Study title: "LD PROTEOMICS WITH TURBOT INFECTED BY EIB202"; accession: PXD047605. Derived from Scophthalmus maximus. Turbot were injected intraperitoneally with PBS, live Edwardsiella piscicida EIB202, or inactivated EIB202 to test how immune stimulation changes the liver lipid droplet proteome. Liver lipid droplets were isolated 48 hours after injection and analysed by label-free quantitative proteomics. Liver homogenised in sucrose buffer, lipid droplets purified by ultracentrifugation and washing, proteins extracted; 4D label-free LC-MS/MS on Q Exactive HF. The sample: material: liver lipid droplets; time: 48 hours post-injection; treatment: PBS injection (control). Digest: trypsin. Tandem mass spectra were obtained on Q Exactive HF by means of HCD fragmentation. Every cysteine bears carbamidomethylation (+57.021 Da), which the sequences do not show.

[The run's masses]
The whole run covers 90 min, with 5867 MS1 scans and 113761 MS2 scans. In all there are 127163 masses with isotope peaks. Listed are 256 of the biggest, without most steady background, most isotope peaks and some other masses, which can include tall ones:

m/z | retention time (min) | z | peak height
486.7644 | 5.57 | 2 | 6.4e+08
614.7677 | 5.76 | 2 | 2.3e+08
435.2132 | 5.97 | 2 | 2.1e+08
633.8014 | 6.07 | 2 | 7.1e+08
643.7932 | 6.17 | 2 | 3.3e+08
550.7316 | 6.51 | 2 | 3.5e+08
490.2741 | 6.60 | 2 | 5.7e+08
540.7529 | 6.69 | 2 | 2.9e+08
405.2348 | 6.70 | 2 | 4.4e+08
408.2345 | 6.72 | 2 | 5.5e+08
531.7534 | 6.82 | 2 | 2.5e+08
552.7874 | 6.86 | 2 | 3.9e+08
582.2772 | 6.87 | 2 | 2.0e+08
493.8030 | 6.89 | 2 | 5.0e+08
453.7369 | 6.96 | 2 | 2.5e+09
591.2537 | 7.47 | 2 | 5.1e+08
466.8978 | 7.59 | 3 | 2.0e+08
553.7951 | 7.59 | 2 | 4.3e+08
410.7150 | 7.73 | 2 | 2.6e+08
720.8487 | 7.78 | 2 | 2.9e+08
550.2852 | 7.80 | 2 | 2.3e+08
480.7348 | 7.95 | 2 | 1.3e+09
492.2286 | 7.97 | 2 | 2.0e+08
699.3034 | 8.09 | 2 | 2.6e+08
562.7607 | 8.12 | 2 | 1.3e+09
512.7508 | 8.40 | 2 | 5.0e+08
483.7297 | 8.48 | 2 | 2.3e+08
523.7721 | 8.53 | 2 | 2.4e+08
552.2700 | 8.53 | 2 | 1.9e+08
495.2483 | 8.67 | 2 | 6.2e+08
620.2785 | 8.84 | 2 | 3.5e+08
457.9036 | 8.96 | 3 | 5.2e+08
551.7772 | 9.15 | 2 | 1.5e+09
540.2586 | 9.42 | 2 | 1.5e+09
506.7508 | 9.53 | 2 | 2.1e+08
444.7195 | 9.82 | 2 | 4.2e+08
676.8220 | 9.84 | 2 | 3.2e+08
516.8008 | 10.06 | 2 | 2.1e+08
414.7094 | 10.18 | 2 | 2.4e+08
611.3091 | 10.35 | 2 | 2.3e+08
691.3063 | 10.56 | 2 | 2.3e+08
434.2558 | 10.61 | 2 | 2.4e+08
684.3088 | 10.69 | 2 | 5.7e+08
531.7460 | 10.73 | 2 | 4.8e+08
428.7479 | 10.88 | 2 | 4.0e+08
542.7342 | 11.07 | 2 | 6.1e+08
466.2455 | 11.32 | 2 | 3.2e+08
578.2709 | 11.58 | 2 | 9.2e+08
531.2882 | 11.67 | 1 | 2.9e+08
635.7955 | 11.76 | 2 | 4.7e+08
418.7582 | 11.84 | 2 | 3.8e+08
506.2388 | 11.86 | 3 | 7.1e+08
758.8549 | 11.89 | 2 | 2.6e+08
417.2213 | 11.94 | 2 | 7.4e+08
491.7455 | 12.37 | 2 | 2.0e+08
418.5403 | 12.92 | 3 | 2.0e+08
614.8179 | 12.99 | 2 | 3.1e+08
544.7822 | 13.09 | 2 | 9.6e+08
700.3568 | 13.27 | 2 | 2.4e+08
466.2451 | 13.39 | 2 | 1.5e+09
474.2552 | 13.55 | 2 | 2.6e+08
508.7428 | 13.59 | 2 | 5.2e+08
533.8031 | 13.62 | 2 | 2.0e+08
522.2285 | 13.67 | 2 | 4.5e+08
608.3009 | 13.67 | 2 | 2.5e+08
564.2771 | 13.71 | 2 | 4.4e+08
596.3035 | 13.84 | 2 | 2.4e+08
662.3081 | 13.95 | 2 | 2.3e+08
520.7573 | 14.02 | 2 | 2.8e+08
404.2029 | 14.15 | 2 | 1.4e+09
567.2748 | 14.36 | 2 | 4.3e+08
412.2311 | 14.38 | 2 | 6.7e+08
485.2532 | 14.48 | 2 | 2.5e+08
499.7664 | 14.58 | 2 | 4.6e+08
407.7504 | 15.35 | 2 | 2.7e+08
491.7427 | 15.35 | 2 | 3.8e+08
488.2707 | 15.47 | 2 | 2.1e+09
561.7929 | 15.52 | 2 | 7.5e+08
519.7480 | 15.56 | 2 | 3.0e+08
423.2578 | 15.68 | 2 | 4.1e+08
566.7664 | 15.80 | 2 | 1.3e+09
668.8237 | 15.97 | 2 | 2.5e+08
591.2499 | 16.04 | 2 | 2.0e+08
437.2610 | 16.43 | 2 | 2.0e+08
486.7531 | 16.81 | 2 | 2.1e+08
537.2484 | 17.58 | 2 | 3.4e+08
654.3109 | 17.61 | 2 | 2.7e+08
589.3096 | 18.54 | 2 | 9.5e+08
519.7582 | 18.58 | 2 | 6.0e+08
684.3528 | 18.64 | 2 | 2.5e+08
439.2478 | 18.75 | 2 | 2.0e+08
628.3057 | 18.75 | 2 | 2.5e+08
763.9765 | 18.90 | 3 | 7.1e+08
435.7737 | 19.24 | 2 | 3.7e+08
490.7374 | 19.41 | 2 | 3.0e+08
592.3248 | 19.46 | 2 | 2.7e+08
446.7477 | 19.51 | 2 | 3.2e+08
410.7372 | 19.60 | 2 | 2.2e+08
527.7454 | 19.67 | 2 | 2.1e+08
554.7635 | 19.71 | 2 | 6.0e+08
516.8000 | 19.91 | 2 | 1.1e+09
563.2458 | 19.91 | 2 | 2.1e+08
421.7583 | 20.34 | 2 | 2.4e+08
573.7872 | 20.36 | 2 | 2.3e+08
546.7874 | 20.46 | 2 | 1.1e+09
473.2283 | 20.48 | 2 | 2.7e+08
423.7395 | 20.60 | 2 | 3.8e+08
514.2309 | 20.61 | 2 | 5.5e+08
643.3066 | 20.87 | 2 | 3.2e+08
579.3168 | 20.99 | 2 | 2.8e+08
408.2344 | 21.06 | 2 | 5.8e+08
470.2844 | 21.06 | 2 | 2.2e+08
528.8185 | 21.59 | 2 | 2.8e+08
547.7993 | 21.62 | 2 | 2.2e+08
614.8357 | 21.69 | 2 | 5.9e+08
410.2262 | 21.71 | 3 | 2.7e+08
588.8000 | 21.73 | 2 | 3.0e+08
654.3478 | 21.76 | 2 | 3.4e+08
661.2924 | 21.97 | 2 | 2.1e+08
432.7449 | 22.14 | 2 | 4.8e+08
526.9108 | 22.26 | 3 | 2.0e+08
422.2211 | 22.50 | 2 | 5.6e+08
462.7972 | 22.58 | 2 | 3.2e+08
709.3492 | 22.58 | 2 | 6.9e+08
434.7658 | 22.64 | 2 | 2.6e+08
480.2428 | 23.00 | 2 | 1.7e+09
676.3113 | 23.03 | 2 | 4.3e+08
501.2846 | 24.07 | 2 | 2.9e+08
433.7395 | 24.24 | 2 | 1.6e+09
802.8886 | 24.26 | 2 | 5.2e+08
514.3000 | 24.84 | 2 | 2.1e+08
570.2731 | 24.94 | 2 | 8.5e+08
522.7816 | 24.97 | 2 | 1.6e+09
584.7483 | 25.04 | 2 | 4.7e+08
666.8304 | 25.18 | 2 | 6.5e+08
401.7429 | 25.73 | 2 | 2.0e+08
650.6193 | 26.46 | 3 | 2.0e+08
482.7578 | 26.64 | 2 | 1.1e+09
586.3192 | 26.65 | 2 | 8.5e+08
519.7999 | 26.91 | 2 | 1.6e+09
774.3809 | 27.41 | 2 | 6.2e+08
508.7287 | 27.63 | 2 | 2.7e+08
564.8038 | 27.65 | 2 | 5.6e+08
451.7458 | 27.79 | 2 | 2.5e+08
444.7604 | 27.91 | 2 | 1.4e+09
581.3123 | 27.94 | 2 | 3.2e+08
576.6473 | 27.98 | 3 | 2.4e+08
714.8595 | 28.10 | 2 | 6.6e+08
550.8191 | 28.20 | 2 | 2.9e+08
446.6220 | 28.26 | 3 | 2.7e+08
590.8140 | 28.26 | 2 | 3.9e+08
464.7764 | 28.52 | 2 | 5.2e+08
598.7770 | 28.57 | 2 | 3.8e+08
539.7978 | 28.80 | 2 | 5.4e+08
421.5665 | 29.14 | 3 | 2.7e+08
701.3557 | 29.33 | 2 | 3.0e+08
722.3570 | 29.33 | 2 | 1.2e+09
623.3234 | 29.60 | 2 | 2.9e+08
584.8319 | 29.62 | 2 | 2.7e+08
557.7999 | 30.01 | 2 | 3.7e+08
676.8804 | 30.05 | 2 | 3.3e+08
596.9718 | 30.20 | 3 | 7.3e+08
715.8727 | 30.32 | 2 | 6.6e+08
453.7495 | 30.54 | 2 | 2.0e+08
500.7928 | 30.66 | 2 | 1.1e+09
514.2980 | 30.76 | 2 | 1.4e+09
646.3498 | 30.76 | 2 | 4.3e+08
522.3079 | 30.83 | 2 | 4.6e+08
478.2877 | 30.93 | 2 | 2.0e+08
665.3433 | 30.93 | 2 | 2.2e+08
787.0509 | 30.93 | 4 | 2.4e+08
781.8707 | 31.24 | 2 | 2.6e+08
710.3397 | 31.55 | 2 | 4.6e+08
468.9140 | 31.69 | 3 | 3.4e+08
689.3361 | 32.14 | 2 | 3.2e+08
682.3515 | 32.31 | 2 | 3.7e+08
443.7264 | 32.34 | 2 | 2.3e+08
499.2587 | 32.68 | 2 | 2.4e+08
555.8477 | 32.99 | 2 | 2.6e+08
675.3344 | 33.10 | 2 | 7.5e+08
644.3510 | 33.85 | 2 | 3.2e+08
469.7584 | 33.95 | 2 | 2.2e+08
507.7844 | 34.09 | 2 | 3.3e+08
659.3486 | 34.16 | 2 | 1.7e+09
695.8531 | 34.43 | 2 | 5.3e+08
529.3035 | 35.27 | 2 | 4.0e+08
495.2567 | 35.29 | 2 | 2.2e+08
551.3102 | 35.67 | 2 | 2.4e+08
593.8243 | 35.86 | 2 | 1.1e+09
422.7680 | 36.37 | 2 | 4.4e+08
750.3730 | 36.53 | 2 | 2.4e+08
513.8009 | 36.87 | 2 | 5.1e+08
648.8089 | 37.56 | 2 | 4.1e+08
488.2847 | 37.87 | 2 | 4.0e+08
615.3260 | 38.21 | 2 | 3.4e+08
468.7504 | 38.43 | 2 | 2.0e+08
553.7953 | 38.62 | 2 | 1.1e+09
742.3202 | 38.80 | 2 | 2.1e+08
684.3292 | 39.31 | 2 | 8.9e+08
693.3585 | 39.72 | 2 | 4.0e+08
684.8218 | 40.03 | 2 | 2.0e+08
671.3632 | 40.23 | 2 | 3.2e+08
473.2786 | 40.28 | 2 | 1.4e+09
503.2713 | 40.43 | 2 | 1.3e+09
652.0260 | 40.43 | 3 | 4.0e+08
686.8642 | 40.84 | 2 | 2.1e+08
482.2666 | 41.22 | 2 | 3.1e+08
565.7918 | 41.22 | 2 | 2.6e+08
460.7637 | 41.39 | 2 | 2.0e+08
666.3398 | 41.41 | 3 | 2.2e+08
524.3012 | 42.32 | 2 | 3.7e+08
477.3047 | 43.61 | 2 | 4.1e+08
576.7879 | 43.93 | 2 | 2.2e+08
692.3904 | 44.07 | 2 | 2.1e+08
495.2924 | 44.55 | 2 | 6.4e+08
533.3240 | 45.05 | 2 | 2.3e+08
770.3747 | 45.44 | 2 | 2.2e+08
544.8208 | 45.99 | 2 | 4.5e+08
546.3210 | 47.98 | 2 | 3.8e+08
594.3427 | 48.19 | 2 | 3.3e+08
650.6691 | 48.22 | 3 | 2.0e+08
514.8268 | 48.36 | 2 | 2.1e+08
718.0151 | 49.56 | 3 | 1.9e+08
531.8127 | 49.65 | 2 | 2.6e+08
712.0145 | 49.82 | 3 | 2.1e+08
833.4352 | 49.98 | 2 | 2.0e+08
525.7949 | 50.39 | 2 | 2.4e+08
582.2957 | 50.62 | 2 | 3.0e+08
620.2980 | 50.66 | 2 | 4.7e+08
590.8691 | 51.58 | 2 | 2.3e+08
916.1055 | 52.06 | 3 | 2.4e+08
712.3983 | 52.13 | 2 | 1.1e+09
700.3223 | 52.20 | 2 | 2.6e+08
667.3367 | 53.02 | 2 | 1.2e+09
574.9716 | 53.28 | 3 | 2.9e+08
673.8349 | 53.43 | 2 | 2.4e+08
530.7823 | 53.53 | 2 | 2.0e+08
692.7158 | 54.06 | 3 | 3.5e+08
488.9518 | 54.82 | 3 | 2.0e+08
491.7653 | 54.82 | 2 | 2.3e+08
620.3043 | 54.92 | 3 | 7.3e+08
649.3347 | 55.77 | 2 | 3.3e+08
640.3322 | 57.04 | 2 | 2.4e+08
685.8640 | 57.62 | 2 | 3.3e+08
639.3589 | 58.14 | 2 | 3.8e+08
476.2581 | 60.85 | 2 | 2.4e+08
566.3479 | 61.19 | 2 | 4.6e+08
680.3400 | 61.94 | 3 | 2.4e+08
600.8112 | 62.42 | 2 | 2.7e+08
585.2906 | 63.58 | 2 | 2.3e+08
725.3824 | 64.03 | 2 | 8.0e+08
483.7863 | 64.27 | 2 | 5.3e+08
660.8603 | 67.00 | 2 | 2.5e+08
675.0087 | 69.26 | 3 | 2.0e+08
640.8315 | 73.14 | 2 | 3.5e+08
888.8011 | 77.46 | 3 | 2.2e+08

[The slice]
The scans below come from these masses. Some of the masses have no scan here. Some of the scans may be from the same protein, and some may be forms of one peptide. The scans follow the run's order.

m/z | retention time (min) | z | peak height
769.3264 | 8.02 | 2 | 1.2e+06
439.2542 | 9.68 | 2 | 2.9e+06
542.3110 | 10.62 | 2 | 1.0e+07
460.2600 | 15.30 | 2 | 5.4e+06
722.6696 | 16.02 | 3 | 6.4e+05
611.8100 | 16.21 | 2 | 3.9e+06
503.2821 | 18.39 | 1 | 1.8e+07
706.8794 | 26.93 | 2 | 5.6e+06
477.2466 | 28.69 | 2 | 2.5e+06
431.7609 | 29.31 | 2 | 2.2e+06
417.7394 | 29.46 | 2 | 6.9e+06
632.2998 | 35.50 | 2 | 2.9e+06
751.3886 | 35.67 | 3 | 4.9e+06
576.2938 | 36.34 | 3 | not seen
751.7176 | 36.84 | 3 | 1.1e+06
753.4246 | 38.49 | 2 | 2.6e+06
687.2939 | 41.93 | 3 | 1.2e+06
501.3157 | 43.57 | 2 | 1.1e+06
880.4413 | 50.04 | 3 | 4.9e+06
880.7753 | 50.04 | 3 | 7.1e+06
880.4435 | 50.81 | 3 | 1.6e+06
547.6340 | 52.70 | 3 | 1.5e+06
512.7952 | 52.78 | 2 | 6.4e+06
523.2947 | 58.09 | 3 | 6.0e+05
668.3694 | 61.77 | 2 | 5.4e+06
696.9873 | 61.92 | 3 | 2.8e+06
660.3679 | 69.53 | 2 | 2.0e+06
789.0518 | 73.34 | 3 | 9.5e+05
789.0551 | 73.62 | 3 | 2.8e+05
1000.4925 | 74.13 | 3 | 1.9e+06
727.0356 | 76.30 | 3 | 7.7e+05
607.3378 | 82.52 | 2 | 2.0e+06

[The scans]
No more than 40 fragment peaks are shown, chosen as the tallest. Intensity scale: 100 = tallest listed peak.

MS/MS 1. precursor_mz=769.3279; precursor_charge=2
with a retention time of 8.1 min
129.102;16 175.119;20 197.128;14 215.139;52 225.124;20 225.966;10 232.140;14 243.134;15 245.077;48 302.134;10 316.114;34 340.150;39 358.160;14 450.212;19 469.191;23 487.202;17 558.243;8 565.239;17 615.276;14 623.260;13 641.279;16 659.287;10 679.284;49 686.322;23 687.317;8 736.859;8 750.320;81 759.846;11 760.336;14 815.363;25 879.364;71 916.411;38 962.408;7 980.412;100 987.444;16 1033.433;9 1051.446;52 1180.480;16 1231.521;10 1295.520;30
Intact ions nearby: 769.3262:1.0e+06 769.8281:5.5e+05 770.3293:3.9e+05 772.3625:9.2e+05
Candidate: ELDEATEANDAM[Oxidation]GR [99%]
Assignments:
mz,ion
175.119,y1+
215.139,a2+
225.124,b2-H2O+
232.140,y2+
243.134,b2+
245.077,int(DE)
302.134,int(EAT)
316.114,int(DEA)
340.150,b3-H2O+
358.160,b3+
450.212,y4+
469.191,b4-H2O+
487.202,b4+
558.243,b5+
565.239,y5+
641.279,b6-H2O+
659.287,b6+
679.284,y6+
686.322,y7-CH4SO+
750.320,y7+
815.363,y8-CH4SO+
879.364,y8+
916.411,y9-CH4SO+
962.408,y9-H2O+
980.412,y9+
987.444,y10-CH4SO+
1033.433,y10-H2O+
1051.446,y10+
1180.480,y11+
1231.521,y12-CH4SO+
1295.520,y12+

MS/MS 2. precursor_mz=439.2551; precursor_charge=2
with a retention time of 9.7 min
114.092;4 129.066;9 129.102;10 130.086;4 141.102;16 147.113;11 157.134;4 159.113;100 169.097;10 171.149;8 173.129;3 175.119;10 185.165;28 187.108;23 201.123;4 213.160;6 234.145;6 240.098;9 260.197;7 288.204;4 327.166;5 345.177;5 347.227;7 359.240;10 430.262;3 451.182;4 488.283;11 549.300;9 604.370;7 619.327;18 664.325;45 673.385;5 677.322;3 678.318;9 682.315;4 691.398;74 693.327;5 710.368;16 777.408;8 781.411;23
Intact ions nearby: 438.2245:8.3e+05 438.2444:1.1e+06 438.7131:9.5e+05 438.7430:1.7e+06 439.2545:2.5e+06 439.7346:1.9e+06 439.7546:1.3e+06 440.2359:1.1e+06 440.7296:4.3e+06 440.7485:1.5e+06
Candidate: SVSGTVLSK [99%]
Assignments:
mz,ion
129.102,y1-H2O+
130.086,y1-NH3+
147.113,y1+
159.113,a2+
169.097,b2-H2O+
173.129,int(TV-CO)
185.165,int(VL-CO)
187.108,b2+
201.123,int(TV)
213.160,int(VL)
234.145,y2+
345.177,int(VSGT)
347.227,y3+
604.370,y6+
673.385,y7-H2O+
691.398,y7+

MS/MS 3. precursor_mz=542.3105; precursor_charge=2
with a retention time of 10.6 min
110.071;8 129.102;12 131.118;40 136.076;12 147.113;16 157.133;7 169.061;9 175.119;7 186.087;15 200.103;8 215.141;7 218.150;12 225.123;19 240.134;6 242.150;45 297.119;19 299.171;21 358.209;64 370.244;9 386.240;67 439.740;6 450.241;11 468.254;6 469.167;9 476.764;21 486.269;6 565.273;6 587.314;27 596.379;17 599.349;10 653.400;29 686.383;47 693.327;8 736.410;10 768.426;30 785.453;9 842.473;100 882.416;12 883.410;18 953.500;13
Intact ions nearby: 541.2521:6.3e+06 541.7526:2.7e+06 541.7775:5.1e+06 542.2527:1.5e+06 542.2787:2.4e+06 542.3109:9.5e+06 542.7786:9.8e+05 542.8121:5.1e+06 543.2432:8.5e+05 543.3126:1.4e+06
Candidate: LQGVVTQPGGK [99%]
Assignments:
mz,ion
129.102,y1-H2O+
147.113,y1+
186.087,int(QG)
225.123,b2-NH3+
242.150,b2+
299.171,b3+
358.209,y4+
476.764,y10-H2O++
486.269,y5+
587.314,y6+
686.383,y7+
768.426,y8-NH3+
785.453,y8+
842.473,y9+
953.500,y10-NH3+

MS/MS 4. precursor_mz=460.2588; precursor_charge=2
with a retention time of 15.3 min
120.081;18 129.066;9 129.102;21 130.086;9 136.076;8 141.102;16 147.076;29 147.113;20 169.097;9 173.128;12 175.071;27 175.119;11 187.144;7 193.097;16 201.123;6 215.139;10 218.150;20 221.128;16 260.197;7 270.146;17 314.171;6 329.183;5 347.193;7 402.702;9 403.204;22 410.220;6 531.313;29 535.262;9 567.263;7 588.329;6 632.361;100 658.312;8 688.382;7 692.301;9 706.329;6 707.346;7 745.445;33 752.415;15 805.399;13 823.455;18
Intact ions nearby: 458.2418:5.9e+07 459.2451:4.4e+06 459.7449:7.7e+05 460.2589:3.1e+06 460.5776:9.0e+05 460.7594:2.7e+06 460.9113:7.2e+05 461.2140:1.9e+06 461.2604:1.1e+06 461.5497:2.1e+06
Candidate: SSITALEAK [99%]
Assignments:
mz,ion
129.102,y1-H2O+
130.086,y1-NH3+
147.076,a2+
147.113,y1+
175.071,b2+
187.144,int(IT-CO)
201.123,y2-NH3+
215.139,int(IT)
218.150,y2+
270.146,b3-H2O+
314.171,int(ALE)
329.183,y3-H2O+
347.193,y3+
531.313,y5+
632.361,y6+
745.445,y7+

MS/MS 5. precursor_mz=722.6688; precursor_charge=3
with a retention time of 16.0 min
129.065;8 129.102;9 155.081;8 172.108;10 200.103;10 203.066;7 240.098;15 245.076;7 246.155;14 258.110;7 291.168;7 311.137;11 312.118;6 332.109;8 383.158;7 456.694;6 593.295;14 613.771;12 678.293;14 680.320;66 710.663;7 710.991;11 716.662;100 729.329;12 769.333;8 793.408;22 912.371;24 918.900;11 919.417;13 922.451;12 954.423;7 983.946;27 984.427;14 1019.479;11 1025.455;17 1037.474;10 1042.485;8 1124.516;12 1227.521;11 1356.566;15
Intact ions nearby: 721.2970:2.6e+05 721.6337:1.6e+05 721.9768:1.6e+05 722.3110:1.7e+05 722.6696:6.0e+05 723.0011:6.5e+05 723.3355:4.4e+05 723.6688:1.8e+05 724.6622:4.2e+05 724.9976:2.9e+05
Candidate: QAEAERDELSDELSSNTSGK [90%]
Assignments:
mz,ion
129.102,y1-H2O+
172.108,a2+
200.103,b2+
203.066,int(SD)
245.076,int(DE)
291.168,y3+
311.137,b3-H2O+
312.118,b3-NH3+
332.109,int(SDE)
383.158,b4-NH3+
456.694,b8-NH3++
593.295,y6+
613.771,b11-H2O++
678.293,b12-H2O++
680.320,y7+
716.662,prec-H2O+++
793.408,y8+
912.371,b8-NH3+
919.417,y17++
922.451,y9+
983.946,y18++
1019.479,y19++
1025.455,b9-NH3+
1037.474,y10+
1042.485,b9+
1124.516,y11+
1227.521,b11-NH3+
1356.566,b12-NH3+

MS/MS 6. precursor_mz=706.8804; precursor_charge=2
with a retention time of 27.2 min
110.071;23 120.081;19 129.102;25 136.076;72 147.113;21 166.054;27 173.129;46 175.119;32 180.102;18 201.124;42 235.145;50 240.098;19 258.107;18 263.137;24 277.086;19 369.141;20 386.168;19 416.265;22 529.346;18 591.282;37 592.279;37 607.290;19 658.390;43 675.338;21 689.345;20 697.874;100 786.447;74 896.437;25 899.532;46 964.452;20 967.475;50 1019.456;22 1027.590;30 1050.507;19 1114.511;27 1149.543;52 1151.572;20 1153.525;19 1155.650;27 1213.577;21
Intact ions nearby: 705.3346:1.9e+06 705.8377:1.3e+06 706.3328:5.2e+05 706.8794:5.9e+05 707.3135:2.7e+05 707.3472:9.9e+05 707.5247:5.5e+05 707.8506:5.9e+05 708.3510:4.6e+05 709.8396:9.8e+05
Candidate: QEQQLQEIQLR [99%]
Assignments:
mz,ion
175.119,y1+
240.098,b2-H2O+
258.107,b2+
369.141,b3-NH3+
386.168,b3+
416.265,y3+
529.346,y4+
658.390,y5+
697.874,prec-H2O++
786.447,y6+
899.532,y7+
1027.590,y8+
1155.650,y9+
Further peaks fit a co-eluting peptide: SIVM[Oxidation]ANYEETIK, 2+, precursor 707.35. Ions: y1+ 147.113, b2+ 201.124, y7+ 896.437, y8+ 967.475, y9+ 1114.511, y10+ 1213.577

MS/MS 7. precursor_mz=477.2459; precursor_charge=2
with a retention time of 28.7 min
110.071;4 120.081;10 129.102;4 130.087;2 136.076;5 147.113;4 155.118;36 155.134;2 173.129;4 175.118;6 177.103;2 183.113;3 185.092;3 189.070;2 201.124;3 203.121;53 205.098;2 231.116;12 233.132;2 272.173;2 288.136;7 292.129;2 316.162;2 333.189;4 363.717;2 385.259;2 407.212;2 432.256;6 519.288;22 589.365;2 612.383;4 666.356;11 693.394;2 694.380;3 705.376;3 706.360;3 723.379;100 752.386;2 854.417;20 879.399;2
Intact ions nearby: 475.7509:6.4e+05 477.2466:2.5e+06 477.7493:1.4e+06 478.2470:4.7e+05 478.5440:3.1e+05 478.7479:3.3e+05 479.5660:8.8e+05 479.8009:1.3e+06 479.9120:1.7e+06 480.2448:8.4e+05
Candidate: VMGFSVTGR [99%]
Assignments:
mz,ion
120.081,imm F
173.129,int(VT-CO)
175.118,y1+
177.103,int(GF-CO)
183.113,int(VT-H2O)
189.070,int(MG)
201.124,int(VT)
203.121,a2+
205.098,int(GF)
231.116,b2+
288.136,b3+
292.129,int(GFS)
316.162,y3-NH3+
333.189,y3+
432.256,y4+
519.288,y5+
666.356,y6+
723.379,y7+
854.417,y8+

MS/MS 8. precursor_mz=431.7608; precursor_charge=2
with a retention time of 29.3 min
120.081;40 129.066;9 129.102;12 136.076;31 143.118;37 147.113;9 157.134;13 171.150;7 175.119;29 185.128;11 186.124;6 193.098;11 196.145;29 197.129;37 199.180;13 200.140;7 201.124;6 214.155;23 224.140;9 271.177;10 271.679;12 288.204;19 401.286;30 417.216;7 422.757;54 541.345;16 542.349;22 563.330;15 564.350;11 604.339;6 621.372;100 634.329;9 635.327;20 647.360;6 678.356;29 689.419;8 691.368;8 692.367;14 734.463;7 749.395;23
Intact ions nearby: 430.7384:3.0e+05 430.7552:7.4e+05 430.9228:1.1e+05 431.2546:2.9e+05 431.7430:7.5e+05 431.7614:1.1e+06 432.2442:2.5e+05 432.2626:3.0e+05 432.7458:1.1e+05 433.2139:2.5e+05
Candidate: QIGYILR [98%]
Assignments:
mz,ion
136.076,imm Y
175.119,y1+
214.155,a2+
224.140,b2-H2O+
271.177,a3+
288.204,y2+
401.286,y3+
422.757,prec-H2O++
564.350,y4+
621.372,y5+
734.463,y6+

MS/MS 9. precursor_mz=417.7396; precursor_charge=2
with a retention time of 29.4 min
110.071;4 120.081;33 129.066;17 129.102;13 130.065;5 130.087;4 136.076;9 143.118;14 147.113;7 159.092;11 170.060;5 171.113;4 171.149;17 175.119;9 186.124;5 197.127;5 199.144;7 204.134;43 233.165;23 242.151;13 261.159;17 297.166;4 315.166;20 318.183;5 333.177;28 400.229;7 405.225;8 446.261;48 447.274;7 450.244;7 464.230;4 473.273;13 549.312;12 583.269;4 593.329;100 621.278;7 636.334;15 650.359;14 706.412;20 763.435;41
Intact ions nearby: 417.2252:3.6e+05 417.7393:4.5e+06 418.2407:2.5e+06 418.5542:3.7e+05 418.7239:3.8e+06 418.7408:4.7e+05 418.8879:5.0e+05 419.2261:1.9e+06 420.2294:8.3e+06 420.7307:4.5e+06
Candidate: AGLFLEGK [99%]
Assignments:
mz,ion
120.081,imm F
129.066,b2+
129.102,y1-H2O+
130.087,y1-NH3+
143.118,int(GL-CO)
147.113,y1+
171.113,int(GL)
186.124,y2-H2O+
204.134,y2+
233.165,int(LF-CO)
242.151,b3+
261.159,int(LF)
297.166,y5++
315.166,y3-H2O+
318.183,int(GLF)
333.177,y3+
446.261,y4+
593.329,y5+
706.412,y6+
763.435,y7+

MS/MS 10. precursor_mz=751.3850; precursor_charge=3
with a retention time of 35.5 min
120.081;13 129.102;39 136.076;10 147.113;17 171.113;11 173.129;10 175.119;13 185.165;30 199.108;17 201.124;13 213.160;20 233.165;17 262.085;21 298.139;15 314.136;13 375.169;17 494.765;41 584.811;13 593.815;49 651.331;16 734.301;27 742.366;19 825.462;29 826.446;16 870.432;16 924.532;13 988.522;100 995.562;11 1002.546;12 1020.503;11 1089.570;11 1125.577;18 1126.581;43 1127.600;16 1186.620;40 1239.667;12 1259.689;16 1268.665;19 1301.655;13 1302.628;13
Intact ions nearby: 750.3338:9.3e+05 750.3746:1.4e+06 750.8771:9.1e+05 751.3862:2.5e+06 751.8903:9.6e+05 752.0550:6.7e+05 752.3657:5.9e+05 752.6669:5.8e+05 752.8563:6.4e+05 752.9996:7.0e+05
Candidate: VLNSVEGEGVSDAAVSLNNHIK [90%]
Assignments:
mz,ion
129.102,y1-H2O+
147.113,y1+
185.165,a2+
213.160,b2+
825.462,y7+
870.432,y17++
924.532,y8+
995.562,y9+
1020.503,y20++
1126.581,prec++
1268.665,y12+

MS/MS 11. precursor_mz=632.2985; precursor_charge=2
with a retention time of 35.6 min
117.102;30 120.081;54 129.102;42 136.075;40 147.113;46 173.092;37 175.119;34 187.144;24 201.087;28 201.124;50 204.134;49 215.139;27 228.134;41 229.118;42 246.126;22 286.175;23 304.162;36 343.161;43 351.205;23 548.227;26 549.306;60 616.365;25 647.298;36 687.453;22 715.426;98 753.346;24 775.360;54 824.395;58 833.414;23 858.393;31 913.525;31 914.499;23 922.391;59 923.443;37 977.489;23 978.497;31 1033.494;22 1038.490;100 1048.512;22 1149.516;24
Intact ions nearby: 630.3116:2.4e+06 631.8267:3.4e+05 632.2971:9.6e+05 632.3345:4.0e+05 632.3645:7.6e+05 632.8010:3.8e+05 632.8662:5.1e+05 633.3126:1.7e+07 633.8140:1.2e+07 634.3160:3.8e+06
Candidate: DLIM[Oxidation]QVEDER [99%]
Assignments:
mz,ion
175.119,y1+
201.124,a2+
229.118,b2+
304.162,y2+
548.227,y4+
647.298,y5+
775.360,y6+
858.393,y7-CH4SO+
922.391,y7+
Further peaks fit a co-eluting peptide: RFVNVVPTFGK, 2+, precursor 632.36. Ions: y1+ 147.113, y2+ 204.134, y3+ 351.205, y5+ 549.306, b6+ 715.426, b8+ 913.525

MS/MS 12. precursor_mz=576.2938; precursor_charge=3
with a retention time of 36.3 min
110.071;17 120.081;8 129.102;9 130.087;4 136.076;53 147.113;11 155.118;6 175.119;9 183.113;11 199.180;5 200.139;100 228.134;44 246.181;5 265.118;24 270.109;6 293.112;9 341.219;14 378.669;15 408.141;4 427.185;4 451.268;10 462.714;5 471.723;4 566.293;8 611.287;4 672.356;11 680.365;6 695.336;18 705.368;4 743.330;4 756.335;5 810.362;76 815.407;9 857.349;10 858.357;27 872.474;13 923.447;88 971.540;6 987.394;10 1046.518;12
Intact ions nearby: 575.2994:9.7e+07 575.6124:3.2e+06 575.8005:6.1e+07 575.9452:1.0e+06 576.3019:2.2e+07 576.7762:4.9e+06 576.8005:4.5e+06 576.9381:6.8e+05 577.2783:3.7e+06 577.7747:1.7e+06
Candidate: PGDYSVHVSLPEAEVK [99%]
Assignments:
mz,ion
110.071,imm H
129.102,y1-H2O+
130.087,y1-NH3+
136.076,imm Y
147.113,y1+
246.181,y2+
270.109,b3+
378.669,b7++
427.185,int(PEAE)
462.714,b9-H2O++
471.723,b9++
672.356,y6+
756.335,b7+
815.407,y15++
872.474,y8+
971.540,y9+

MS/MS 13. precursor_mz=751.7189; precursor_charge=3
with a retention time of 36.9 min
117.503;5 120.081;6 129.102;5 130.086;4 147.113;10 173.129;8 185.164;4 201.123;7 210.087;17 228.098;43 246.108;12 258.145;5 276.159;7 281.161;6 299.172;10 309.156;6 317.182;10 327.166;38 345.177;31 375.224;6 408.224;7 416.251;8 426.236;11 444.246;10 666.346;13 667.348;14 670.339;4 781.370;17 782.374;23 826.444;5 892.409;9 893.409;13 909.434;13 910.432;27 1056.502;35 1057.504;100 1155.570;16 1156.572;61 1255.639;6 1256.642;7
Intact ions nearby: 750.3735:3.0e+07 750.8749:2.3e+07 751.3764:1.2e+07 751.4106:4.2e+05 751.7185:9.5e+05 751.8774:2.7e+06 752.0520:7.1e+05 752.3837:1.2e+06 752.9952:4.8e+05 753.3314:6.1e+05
Candidate: VLNSVEGEGVSDAAVSLNN[Deamidated]HIK [25%]; or VLNSVEGEGVSDAAVSLN[Deamidated]NHIK [25%]; or GRPITMYIPSNIQNYEDLK selected as M+1 [10%]
Assignments (first sequence):
mz,ion
129.102,y1-H2O+
130.086,y1-NH3+
147.113,y1+
185.164,a2+
826.444,y7+

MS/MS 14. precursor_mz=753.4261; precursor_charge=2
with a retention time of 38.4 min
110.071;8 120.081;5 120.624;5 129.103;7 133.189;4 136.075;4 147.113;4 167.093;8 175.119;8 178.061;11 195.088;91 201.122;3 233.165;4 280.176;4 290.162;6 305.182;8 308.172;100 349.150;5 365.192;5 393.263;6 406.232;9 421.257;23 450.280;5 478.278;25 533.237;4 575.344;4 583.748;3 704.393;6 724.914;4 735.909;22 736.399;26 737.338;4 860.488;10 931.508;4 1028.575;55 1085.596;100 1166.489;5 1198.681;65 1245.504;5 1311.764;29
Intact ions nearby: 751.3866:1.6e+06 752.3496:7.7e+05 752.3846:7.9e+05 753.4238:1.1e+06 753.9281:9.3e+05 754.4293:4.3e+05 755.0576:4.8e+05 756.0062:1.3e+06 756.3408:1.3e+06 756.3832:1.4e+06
Candidate: GHLLGPAGVEVTLSR [99%]
Assignments:
mz,ion
110.071,imm H
167.093,a2+
175.119,y1+
195.088,b2+
201.122,int(VT)
280.176,a3+
290.162,b3-H2O+
308.172,b3+
393.263,a4+
421.257,b4+
450.280,a5+
478.278,b5+
704.393,y6+
724.914,y14++
860.488,y8+
931.508,b10+
1028.575,y10+
1085.596,y11+
1198.681,y12+
1311.764,y13+

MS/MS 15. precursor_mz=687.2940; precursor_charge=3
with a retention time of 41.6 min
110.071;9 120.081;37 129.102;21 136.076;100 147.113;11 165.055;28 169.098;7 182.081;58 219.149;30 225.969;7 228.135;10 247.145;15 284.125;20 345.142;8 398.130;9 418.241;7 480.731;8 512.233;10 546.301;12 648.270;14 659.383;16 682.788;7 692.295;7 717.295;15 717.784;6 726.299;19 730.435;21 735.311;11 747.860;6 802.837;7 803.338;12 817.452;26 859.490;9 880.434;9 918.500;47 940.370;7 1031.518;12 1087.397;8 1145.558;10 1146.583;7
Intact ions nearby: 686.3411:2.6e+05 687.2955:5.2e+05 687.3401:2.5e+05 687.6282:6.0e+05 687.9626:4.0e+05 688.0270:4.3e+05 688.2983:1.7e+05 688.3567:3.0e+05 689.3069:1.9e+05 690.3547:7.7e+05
Candidate: unidentified
Part of the spectrum fits: INKEDNVM[Oxidation]AITSALQTAAR, 3+, precursor 688.02. Ions: b2+ 228.135, y4+ 418.241, y5+ 546.301, y6+ 659.383, y8+ 817.452, y9+ 918.500

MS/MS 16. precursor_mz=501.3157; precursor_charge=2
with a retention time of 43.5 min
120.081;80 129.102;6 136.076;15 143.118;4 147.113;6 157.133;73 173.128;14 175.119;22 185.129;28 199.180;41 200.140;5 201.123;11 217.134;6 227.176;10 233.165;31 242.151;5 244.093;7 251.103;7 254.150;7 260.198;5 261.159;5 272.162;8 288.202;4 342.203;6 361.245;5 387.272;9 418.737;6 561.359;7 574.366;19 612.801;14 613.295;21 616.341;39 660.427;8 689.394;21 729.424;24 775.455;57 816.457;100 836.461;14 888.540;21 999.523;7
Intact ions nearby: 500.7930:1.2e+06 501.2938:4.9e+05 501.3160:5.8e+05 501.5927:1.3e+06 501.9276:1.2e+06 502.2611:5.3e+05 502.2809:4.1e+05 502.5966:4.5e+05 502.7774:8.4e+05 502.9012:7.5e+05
Candidate: ILDVTVTIK [99%]
Assignments:
mz,ion
129.102,y1-H2O+
147.113,y1+
199.180,a2+
227.176,b2+
260.198,y2+
342.203,b3+
361.245,y3+
561.359,y5+
660.427,y6+
775.455,y7+
888.540,y8+
Further peaks fit a co-eluting peptide: FLQDYFDGTLKR, 3+, precursor 501.59. Ions: y1+ 175.119, b2+ 261.159, y5+ 574.366, y6+ 689.394, y7+ 836.461, y8+ 999.523

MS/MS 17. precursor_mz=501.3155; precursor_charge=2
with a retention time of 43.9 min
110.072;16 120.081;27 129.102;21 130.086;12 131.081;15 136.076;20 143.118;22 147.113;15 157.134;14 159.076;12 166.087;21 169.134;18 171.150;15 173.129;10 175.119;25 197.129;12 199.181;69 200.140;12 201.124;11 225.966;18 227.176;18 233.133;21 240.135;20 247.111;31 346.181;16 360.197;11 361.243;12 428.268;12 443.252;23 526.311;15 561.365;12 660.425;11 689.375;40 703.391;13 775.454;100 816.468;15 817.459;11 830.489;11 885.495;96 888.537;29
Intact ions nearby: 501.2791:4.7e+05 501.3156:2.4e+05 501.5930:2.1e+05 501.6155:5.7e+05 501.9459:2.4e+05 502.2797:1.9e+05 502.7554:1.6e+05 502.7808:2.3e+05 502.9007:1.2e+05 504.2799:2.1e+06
Same precursor as scan 16 and at about the same time. The peaks in common include scan 16's b2+, y1+, y3+, y5+, y6+, y7+ and y8+.
Candidate: ILDVTVTIK [99%]
Assignments:
mz,ion
129.102,y1-H2O+
130.086,y1-NH3+
147.113,y1+
199.181,a2+
227.176,b2+
361.243,y3+
561.365,y5+
660.425,y6+
775.454,y7+
888.537,y8+

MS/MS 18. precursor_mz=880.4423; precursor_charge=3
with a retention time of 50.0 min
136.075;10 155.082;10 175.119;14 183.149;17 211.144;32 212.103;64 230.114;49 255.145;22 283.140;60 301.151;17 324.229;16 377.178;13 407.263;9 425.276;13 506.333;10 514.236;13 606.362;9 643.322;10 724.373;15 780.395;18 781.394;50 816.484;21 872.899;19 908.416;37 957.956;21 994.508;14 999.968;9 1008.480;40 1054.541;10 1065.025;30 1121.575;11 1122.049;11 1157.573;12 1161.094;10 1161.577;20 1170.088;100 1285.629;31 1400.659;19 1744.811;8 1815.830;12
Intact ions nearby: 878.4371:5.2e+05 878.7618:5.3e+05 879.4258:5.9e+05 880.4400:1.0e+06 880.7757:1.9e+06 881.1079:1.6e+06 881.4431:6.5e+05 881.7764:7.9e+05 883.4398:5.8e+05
Candidate: GATAPLITVATNEN[Deamidated]GAYNVGPLHSDR [98%]
Assignments:
mz,ion
136.075,imm Y
155.082,int(GP)
175.119,y1+
183.149,int(PL-CO)
211.144,int(PL)
212.103,b3-H2O+
230.114,b3+
283.140,b4-H2O+
301.151,b4+
324.229,int(PLI)
377.178,y3+
425.276,int(PLIT)
514.236,y4+
606.362,b7-H2O+
643.322,y12++
724.373,y6+
781.394,y7+
872.899,y16++
908.416,y17++
957.956,y18++
994.508,y9+
999.968,y19-NH3++
1008.480,y19++
1065.025,y20++
1157.573,y10+
1161.094,y22-H2O++
1161.577,y22-NH3++
1170.088,y22++
1285.629,y12+
1400.659,y13+
1815.830,y17+

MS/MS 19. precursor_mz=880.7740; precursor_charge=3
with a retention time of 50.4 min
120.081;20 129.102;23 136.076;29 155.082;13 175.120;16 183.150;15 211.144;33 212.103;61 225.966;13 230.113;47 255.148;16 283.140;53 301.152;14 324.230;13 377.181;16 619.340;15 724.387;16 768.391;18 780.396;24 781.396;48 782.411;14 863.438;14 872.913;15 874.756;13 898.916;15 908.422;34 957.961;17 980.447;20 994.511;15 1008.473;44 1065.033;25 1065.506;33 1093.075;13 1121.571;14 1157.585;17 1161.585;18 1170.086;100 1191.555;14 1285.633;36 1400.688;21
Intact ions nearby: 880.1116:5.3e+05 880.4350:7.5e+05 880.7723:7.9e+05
Candidate: GATAPLITVATNEN[Deamidated]GAYNVGPLHSDR selected as M+1 [80%]; or GATAPLITVATN[Deamidated]ENGAYNVGPLHSDR selected as M+1 [10%]
Assignments (first sequence):
mz,ion
136.076,imm Y
155.082,int(GP)
175.120,y1+
183.150,int(PL-CO)
211.144,int(PL)
212.103,b3-H2O+
230.113,b3+
283.140,b4-H2O+
301.152,b4+
324.230,int(PLI)
377.181,y3+
724.387,y6+
781.396,y7+
863.438,y8-NH3+
872.913,y16++
874.756,prec-NH3+++
908.422,y17++
957.961,y18++
994.511,y9+
1008.473,y19++
1065.033,y20++
1121.571,y21++
1157.585,y10+
1161.585,y22-NH3++
1170.086,y22++
1285.633,y12+
1400.688,y13+

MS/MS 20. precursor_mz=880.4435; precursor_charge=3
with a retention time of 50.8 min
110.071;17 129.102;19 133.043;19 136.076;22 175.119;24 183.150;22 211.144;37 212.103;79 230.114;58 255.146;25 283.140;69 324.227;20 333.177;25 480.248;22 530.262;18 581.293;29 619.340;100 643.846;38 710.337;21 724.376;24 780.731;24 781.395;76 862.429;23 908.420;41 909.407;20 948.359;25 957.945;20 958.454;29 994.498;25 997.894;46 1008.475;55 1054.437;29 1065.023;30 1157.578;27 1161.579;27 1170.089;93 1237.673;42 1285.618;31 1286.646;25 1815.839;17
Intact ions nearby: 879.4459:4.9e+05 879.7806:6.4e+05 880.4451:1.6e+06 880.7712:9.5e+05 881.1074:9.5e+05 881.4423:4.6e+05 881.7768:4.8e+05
The same precursor as scan 18. Recurring here: scan 18's y10+, y12+, y17+, y17++, y18++, y19++, y20++ and y22++.
Candidate: GATAPLITVATNEN[Deamidated]GAYNVGPLHSDR [70%]; or GATAPLITVATN[Deamidated]ENGAYNVGPLHSDR [15%]
Positional isomers that this scan does not fully resolve.
Assignments (first sequence):
mz,ion
110.071,imm H
136.076,imm Y
175.119,y1+
183.150,int(PL-CO)
211.144,int(PL)
212.103,b3-H2O+
230.114,b3+
283.140,b4-H2O+
324.227,int(PLI)
724.376,y6+
781.395,y7+
908.420,y17++
957.945,y18++
958.454,y18++ M+1
994.498,y9+
1008.475,y19++
1065.023,y20++
1157.578,y10+
1161.579,y22-NH3++
1170.089,y22++
1285.618,y12+
1815.839,y17+

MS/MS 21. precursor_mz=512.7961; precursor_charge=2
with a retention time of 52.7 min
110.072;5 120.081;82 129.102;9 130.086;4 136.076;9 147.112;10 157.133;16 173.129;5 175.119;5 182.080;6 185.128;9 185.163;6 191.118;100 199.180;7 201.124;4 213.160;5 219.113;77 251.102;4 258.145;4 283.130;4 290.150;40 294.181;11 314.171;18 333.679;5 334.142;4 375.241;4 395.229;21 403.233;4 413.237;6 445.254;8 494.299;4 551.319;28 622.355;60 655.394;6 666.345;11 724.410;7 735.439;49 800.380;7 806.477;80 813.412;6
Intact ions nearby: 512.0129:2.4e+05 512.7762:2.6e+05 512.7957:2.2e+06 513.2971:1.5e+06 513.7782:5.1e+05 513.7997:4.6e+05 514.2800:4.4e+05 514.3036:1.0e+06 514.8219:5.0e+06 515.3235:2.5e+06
Candidate: AFALAGVTFK [99%]
Assignments:
mz,ion
120.081,imm F
129.102,y1-H2O+
130.086,y1-NH3+
147.112,y1+
157.133,int(AL-CO)
173.129,int(VT-CO)
185.128,int(AL)
191.118,a2+
201.124,int(VT)
219.113,b2+
258.145,int(GVT)
290.150,b3+
294.181,y2+
375.241,a4+
395.229,y3+
403.233,b4+
494.299,y4+
551.319,y5+
622.355,y6+
735.439,y7+
806.477,y8+

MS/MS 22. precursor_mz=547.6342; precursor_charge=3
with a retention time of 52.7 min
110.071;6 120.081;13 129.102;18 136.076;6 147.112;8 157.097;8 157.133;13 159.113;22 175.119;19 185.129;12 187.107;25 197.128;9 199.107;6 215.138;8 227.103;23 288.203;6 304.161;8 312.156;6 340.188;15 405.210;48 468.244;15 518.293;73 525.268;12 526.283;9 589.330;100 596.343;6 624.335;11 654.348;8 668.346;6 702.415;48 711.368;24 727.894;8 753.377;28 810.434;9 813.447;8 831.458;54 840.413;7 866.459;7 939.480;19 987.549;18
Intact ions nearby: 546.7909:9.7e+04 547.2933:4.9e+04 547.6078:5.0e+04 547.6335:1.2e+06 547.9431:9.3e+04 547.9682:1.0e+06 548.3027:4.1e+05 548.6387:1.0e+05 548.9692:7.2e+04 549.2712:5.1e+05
Candidate: VSPELQGVEIAITER [99%]
Assignments:
mz,ion
129.102,int(GV-CO)
157.097,int(GV)
157.133,int(IA-CO)
159.113,a2+
175.119,y1+
185.129,int(IA)
187.107,b2+
197.128,int(IT-H2O)
199.107,int(PE-CO)
215.138,int(IT)
227.103,int(PE)
304.161,y2+
340.188,int(PEL)
405.210,y3+
468.244,int(PELQ)
518.293,y4+
525.268,int(PELQG)
526.283,b5+
589.330,y5+
624.335,int(PELQGV)
654.348,b6+
702.415,y6+
711.368,b7+
727.894,y13++
810.434,b8+
813.447,y7-H2O+
831.458,y7+
939.480,b9+
987.549,y9+

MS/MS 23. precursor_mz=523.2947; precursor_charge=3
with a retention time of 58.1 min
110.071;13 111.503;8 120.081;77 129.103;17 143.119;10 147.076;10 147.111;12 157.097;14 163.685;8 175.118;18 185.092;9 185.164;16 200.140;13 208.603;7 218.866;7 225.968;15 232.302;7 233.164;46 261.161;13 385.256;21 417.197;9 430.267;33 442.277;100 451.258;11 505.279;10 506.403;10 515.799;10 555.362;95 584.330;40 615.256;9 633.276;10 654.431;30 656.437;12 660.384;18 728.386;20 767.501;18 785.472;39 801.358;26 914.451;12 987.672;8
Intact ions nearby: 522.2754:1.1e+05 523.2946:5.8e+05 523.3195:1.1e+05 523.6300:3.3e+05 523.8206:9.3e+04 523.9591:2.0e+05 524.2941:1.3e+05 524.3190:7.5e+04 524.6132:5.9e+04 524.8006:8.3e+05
Candidate: SSIESEPALVLGPLR [99%]
Assignments:
mz,ion
147.076,a2+
175.118,y1+
385.256,y3+
417.197,b4+
442.277,y4+
555.362,y5+
615.256,b6-H2O+
633.276,b6+
654.431,y6+
801.358,b8+
914.451,b9+

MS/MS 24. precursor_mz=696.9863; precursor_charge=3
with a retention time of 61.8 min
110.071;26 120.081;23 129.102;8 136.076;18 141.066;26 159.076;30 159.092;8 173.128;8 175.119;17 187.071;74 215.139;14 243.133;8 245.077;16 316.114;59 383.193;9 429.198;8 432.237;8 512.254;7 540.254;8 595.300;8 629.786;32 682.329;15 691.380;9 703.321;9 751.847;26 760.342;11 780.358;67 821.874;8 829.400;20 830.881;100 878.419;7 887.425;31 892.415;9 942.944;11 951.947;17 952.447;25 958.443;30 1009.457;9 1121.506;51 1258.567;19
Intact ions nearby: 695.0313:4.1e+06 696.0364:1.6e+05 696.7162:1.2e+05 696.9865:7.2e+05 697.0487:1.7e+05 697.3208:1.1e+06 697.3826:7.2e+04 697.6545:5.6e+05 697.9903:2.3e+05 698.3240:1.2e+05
Candidate: ADELTGPFHYEFSYWAR [99%]
Assignments:
mz,ion
110.071,imm H
120.081,imm F
136.076,imm Y
159.076,a2+
159.092,imm W
175.119,y1+
187.071,b2+
215.139,int(LT)
243.133,int(EL)
245.077,int(DE)
316.114,b3+
429.198,b4+
432.237,y3+
595.300,y4+
629.786,y9++
682.329,y5+
703.321,y10++
751.847,y11++
780.358,y12++
821.874,y13-H2O++
829.400,y6+
830.881,y13++
878.419,y14-H2O++
887.425,y14++
942.944,y15-H2O++
951.947,y15++
952.447,y15++ M+1
958.443,y7+
1009.457,y16++
1121.506,y8+
1258.567,y9+

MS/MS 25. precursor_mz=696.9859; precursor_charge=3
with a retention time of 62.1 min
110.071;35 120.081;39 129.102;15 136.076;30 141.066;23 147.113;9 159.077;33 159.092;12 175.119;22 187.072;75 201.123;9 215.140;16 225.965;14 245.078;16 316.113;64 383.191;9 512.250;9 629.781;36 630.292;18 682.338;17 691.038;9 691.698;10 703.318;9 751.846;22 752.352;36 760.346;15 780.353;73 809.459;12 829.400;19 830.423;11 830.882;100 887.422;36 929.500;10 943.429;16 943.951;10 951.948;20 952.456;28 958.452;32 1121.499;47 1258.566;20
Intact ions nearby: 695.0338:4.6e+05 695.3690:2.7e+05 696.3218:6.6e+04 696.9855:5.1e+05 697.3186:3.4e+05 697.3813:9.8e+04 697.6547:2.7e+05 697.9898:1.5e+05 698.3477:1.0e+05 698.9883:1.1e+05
The same precursor as scan 24 and at about the same time. The peaks in common include that scan's y9+, y9++, y10++, y11++, y12++, y13++, y14++ and y15++.
Candidate: ADELTGPFHYEFSYWAR [99%]
Assignments:
mz,ion
110.071,imm H
120.081,imm F
136.076,imm Y
159.077,a2+
159.092,imm W
175.119,y1+
187.072,b2+
215.140,int(LT)
245.078,int(DE)
316.113,b3+
629.781,y9++
682.338,y5+
703.318,y10++
751.846,y11++
752.352,y11++ M+1
780.353,y12++
829.400,y6+
830.882,y13++
887.422,y14++
943.429,y15-NH3++
951.948,y15++
952.456,y15++ M+1
958.452,y7+
1121.499,y8+
1258.566,y9+

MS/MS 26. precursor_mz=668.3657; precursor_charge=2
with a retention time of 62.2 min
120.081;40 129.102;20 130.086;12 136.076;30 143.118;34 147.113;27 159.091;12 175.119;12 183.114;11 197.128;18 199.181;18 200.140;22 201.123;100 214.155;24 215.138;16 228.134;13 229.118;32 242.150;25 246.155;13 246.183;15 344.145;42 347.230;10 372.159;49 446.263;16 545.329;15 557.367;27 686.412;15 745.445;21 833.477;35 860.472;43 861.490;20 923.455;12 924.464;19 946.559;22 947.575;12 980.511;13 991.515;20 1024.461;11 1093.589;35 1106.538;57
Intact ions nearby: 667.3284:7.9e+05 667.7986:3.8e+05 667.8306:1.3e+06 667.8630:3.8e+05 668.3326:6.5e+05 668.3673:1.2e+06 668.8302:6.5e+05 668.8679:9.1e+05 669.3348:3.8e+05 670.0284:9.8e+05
Candidate: ELM[Oxidation]LFEPITVK [99%]
Assignments:
mz,ion
120.081,imm F
129.102,y1-H2O+
130.086,y1-NH3+
147.113,y1+
215.138,a2+
246.183,y2+
347.230,y3+
372.159,b3-H2O+
557.367,y5+
686.412,y6+
833.477,y7+
946.559,y8+
1093.589,y9+
Further peaks fit a co-eluting peptide: NLDMDSIVAEVK, 2+, precursor 667.34. Ions: b2+ 228.134, y4+ 446.263, y5+ 545.329, y7+ 745.445, y8+ 860.472, y9+ 991.515, y10+ 1106.538

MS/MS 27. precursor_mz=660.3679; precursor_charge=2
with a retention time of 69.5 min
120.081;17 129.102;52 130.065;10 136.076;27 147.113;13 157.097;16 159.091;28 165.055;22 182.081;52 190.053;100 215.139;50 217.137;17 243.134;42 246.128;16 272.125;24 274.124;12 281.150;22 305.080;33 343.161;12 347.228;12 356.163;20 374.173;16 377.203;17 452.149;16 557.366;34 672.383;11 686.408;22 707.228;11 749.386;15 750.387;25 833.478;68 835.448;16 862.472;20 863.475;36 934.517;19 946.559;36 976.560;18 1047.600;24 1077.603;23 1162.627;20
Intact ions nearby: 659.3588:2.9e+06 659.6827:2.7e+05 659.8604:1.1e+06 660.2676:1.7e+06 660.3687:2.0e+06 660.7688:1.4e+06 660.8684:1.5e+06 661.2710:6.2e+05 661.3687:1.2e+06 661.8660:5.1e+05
Against scan 26, this peptide measures about 16.00 Da lighter. Shared peaks include that scan's y1+, y3+, y5+, y6+, y7+ and y8+. Shifted by that mass: scan 26's y9+ to 1077.603.
Candidate: ELMLFEPITVK [99%]
Assignments:
mz,ion
120.081,imm F
129.102,y1-H2O+
147.113,y1+
215.139,a2+
243.134,b2+
347.228,y3+
356.163,b3-H2O+
374.173,b3+
557.366,y5+
686.408,y6+
833.478,y7+
946.559,y8+
1077.603,y9+
Further peaks fit a co-eluting peptide: GVDALLCVLTEK, 2+, precursor 659.36. Ions: b2+ 157.097, b3+ 272.125, b4+ 343.161, y3+ 377.203, y6+ 749.386, y7+ 862.472

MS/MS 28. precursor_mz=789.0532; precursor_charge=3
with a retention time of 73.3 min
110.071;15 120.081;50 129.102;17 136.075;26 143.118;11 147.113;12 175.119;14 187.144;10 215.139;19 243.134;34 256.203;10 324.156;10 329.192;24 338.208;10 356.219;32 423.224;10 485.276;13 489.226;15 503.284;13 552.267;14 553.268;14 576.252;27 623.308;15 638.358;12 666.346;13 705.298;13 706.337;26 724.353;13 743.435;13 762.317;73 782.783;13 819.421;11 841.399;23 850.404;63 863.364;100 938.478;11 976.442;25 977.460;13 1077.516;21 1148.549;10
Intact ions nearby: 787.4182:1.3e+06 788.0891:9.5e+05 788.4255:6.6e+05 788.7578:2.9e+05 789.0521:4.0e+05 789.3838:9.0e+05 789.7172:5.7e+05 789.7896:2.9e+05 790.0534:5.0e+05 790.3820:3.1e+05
Candidate: ELLFYPPEVEATITGESCPGR [99%]
Assignments:
mz,ion
120.081,imm F
136.075,imm Y
175.119,y1+
215.139,a2+
243.134,b2+
324.156,int(PPE)
329.192,y3+
338.208,b3-H2O+
356.219,b3+
423.224,int(PPEV)
485.276,b4-H2O+
489.226,y4+
503.284,b4+
552.267,int(PPEVE)
576.252,y5+
623.308,int(PPEVEA)
638.358,a5+
666.346,b5+
705.298,y6+
762.317,y7+
841.399,y16-H2O++
850.404,y16++
863.364,y8+
976.442,y9+
1077.516,y10+
1148.549,y11+

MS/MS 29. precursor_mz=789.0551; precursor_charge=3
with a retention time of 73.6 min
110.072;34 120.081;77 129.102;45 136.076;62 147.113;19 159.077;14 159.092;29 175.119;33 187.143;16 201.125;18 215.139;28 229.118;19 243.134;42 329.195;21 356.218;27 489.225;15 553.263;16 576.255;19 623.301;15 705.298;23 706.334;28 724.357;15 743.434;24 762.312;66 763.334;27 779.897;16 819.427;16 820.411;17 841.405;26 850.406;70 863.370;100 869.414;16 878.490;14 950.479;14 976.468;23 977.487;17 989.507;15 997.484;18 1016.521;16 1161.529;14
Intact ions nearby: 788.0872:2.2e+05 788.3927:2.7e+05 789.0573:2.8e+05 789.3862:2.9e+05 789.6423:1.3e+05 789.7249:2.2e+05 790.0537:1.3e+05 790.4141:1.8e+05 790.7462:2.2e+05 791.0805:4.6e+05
The same precursor as scan 28 and at about the same time. Shared peaks include scan 28's y1+, y3+, y4+, y5+, y6+, y7+, y8+ and y16++.
Candidate: ELLFYPPEVEATITGESCPGR [99%]
Assignments:
mz,ion
120.081,imm F
136.076,imm Y
159.077,int(TG)
175.119,y1+
201.125,int(EV-CO)
215.139,a2+
229.118,int(EV)
243.134,b2+
329.195,y3+
356.218,b3+
489.225,y4+
576.255,y5+
623.301,int(PPEVEA)
705.298,y6+
762.312,y7+
841.405,y16-H2O++
850.406,y16++
863.370,y8+
976.468,y9+
989.507,b8+

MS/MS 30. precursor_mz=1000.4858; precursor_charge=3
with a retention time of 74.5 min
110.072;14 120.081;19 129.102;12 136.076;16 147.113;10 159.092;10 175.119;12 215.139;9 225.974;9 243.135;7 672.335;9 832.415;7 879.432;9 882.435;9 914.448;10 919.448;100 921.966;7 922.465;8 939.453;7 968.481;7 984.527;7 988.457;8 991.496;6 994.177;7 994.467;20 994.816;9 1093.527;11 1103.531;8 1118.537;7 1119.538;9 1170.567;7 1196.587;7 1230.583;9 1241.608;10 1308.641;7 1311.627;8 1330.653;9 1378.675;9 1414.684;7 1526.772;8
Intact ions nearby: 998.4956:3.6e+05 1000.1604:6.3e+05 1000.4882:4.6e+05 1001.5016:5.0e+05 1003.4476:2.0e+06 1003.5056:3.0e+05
Candidate: IEPPLGWSFEPTSVDLHVDGVSDICTK selected as M+1 [90%]
Assignments:
mz,ion
110.072,imm H
120.081,imm F
129.102,y1-H2O+
147.113,y1+
159.092,imm W
215.139,a2+
243.135,b2+
672.335,y12++
879.432,y8+
919.448,y25+++
921.966,y17++
922.465,y17++ M+1
994.177,prec-H2O+++
994.467,y9+
1093.527,y10+
1103.531,y20++
1196.587,y21++
1230.583,y11+
1378.675,y25++

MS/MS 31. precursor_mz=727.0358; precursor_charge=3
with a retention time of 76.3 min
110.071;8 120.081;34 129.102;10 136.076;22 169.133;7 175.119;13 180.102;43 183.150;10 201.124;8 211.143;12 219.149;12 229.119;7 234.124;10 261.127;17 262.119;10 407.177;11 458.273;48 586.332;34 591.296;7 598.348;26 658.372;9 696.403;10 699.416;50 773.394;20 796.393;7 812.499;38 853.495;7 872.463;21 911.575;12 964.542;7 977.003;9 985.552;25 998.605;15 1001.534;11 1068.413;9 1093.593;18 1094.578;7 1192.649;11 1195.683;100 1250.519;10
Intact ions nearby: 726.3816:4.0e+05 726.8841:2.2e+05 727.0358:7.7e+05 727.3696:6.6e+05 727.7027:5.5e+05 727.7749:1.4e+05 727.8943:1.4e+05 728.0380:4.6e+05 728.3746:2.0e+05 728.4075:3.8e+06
Candidate: VFCLASCDDLSVILQPVSR [99%]
Assignments:
mz,ion
120.081,imm F
175.119,y1+
219.149,a2+
407.177,b3+
458.273,y4+
586.332,y5+
591.296,b5+
699.416,y6+
812.499,y7+
911.575,y8+
998.605,y9+
1068.413,b9+
1250.519,b11-H2O+

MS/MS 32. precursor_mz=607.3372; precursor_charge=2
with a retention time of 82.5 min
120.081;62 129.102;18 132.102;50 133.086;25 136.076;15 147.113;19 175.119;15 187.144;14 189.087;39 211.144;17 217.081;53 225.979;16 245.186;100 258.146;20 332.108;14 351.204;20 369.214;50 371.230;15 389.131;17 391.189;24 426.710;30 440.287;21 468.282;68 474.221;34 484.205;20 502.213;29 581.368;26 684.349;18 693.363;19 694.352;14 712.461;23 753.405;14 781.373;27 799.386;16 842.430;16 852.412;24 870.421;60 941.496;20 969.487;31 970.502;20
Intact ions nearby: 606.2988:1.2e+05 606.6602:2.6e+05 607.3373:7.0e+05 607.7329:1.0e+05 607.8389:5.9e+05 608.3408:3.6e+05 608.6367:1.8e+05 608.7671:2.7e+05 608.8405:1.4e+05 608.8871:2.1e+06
Candidate: SEDGLPLSAVLL [99%]
Assignments:
mz,ion
132.102,y1+
189.087,a2+
211.144,int(LP)
217.081,b2+
245.186,y2+
258.146,int(SAV)
332.108,b3+
369.214,int(PLSA)
371.230,int(LSAV)
389.131,b4+
468.282,int(PLSAV)
474.221,a5+
484.205,b5-H2O+
502.213,b5+
581.368,int(PLSAVL)
712.461,y7+
781.373,b8-H2O+
799.386,b8+
842.430,a9+
852.412,b9-H2O+
870.421,b9+
941.496,a10+
969.487,b10+

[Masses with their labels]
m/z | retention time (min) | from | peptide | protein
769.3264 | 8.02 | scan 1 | ELDEATEANDAM[Oxidation]GR | Putative myosin-11 (A0A2U9BQ67)
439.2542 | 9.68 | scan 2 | SVSGTVLSK | Transmembrane channel-like protein (A0A2U9BRD1)
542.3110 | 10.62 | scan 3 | LQGVVTQPGGK | Transmembrane channel-like protein (A0A2U9BRD1)
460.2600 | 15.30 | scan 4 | SSITALEAK | Putative myosin-11 (A0A2U9BQ67)
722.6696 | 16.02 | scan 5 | QAEAERDELSDELSSNTSGK | Putative myosin-11 (A0A2U9BQ67)
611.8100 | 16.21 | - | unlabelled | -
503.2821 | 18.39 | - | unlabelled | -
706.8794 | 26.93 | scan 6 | QEQQLQEIQLR | Transmembrane channel-like protein (A0A2U9BRD1)
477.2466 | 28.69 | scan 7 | VMGFSVTGR | Transmembrane channel-like protein (A0A2U9BRD1)
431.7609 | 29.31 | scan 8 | QIGYILR | Transmembrane channel-like protein (A0A2U9BRD1)
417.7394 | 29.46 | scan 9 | AGLFLEGK | Transmembrane channel-like protein (A0A2U9BRD1)
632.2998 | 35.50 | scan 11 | DLIM[Oxidation]QVEDER | Putative myosin-11 (A0A2U9BQ67)
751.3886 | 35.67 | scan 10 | VLNSVEGEGVSDAAVSLNNHIK | Transmembrane channel-like protein (A0A2U9BRD1)
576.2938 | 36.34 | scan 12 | PGDYSVHVSLPEAEVK | Transmembrane channel-like protein (A0A2U9BRD1)
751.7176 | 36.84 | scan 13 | VLNSVEGEGVSDAAVSLNN[Deamidated]HIK (only a guess) | Transmembrane channel-like protein (A0A2U9BRD1), if the peptide is right
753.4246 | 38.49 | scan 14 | GHLLGPAGVEVTLSR | Transmembrane channel-like protein (A0A2U9BRD1)
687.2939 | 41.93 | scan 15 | unlabelled | -
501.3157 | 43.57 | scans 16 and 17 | ILDVTVTIK | Transmembrane channel-like protein (A0A2U9BRD1)
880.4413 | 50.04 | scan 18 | GATAPLITVATNEN[Deamidated]GAYNVGPLHSDR | Transmembrane channel-like protein (A0A2U9BRD1)
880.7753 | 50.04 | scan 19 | GATAPLITVATNEN[Deamidated]GAYNVGPLHSDR selected as M+1 (uncertain) | Transmembrane channel-like protein (A0A2U9BRD1)
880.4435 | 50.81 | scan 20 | GATAPLITVATNEN[Deamidated]GAYNVGPLHSDR (site uncertain) | Transmembrane channel-like protein (A0A2U9BRD1)
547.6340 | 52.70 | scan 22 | VSPELQGVEIAITER | Transmembrane channel-like protein (A0A2U9BRD1)
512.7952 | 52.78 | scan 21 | AFALAGVTFK | Transmembrane channel-like protein (A0A2U9BRD1)
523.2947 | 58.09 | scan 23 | SSIESEPALVLGPLR | Transmembrane channel-like protein (A0A2U9BRD1)
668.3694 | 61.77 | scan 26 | ELM[Oxidation]LFEPITVK | Transmembrane channel-like protein (A0A2U9BRD1)
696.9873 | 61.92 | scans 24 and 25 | ADELTGPFHYEFSYWAR | Transmembrane channel-like protein (A0A2U9BRD1)
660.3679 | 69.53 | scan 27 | ELMLFEPITVK | Transmembrane channel-like protein (A0A2U9BRD1)
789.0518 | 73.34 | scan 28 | ELLFYPPEVEATITGESCPGR | Transmembrane channel-like protein (A0A2U9BRD1)
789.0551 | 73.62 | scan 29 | ELLFYPPEVEATITGESCPGR | Transmembrane channel-like protein (A0A2U9BRD1)
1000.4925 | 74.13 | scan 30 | IEPPLGWSFEPTSVDLHVDGVSDICTK selected as M+1 | Transmembrane channel-like protein (A0A2U9BRD1)
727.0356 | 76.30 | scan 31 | VFCLASCDDLSVILQPVSR | Transmembrane channel-like protein (A0A2U9BRD1)
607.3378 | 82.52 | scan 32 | SEDGLPLSAVLL | Transmembrane channel-like protein (A0A2U9BRD1)

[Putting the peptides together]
- Scans 1, 4, 5 and 11: 4 peptides of Putative myosin-11 (SMAX5B_001958, A0A2U9BQ67). These scans cover residues 1703-1722, 1812-1820, 1851-1860 and 1904-1917 of its 1969 residues.
- Scans 2, 3, 6, 7, 8, 9, 10, 12, 14, 16, 17, 18, 19, 20, 21, 22, 23, 24, 25, 26, 27, 28, 29, 30, 31 and 32: 20 peptides of Transmembrane channel-like protein (SMAX5B_001796, A0A2U9BRD1). These scans cover residues 881-907, 919-942, 949-959, 1115-1145, 1171-1181, 1249-1264, 1299-1317, 1377-1383, 1467-1490, 1497-1507, 1533-1549, 1562-1582, 1590-1638, 1663-1672 and 1675-1686 of its 2013 residues. Scan 13 may belong here too.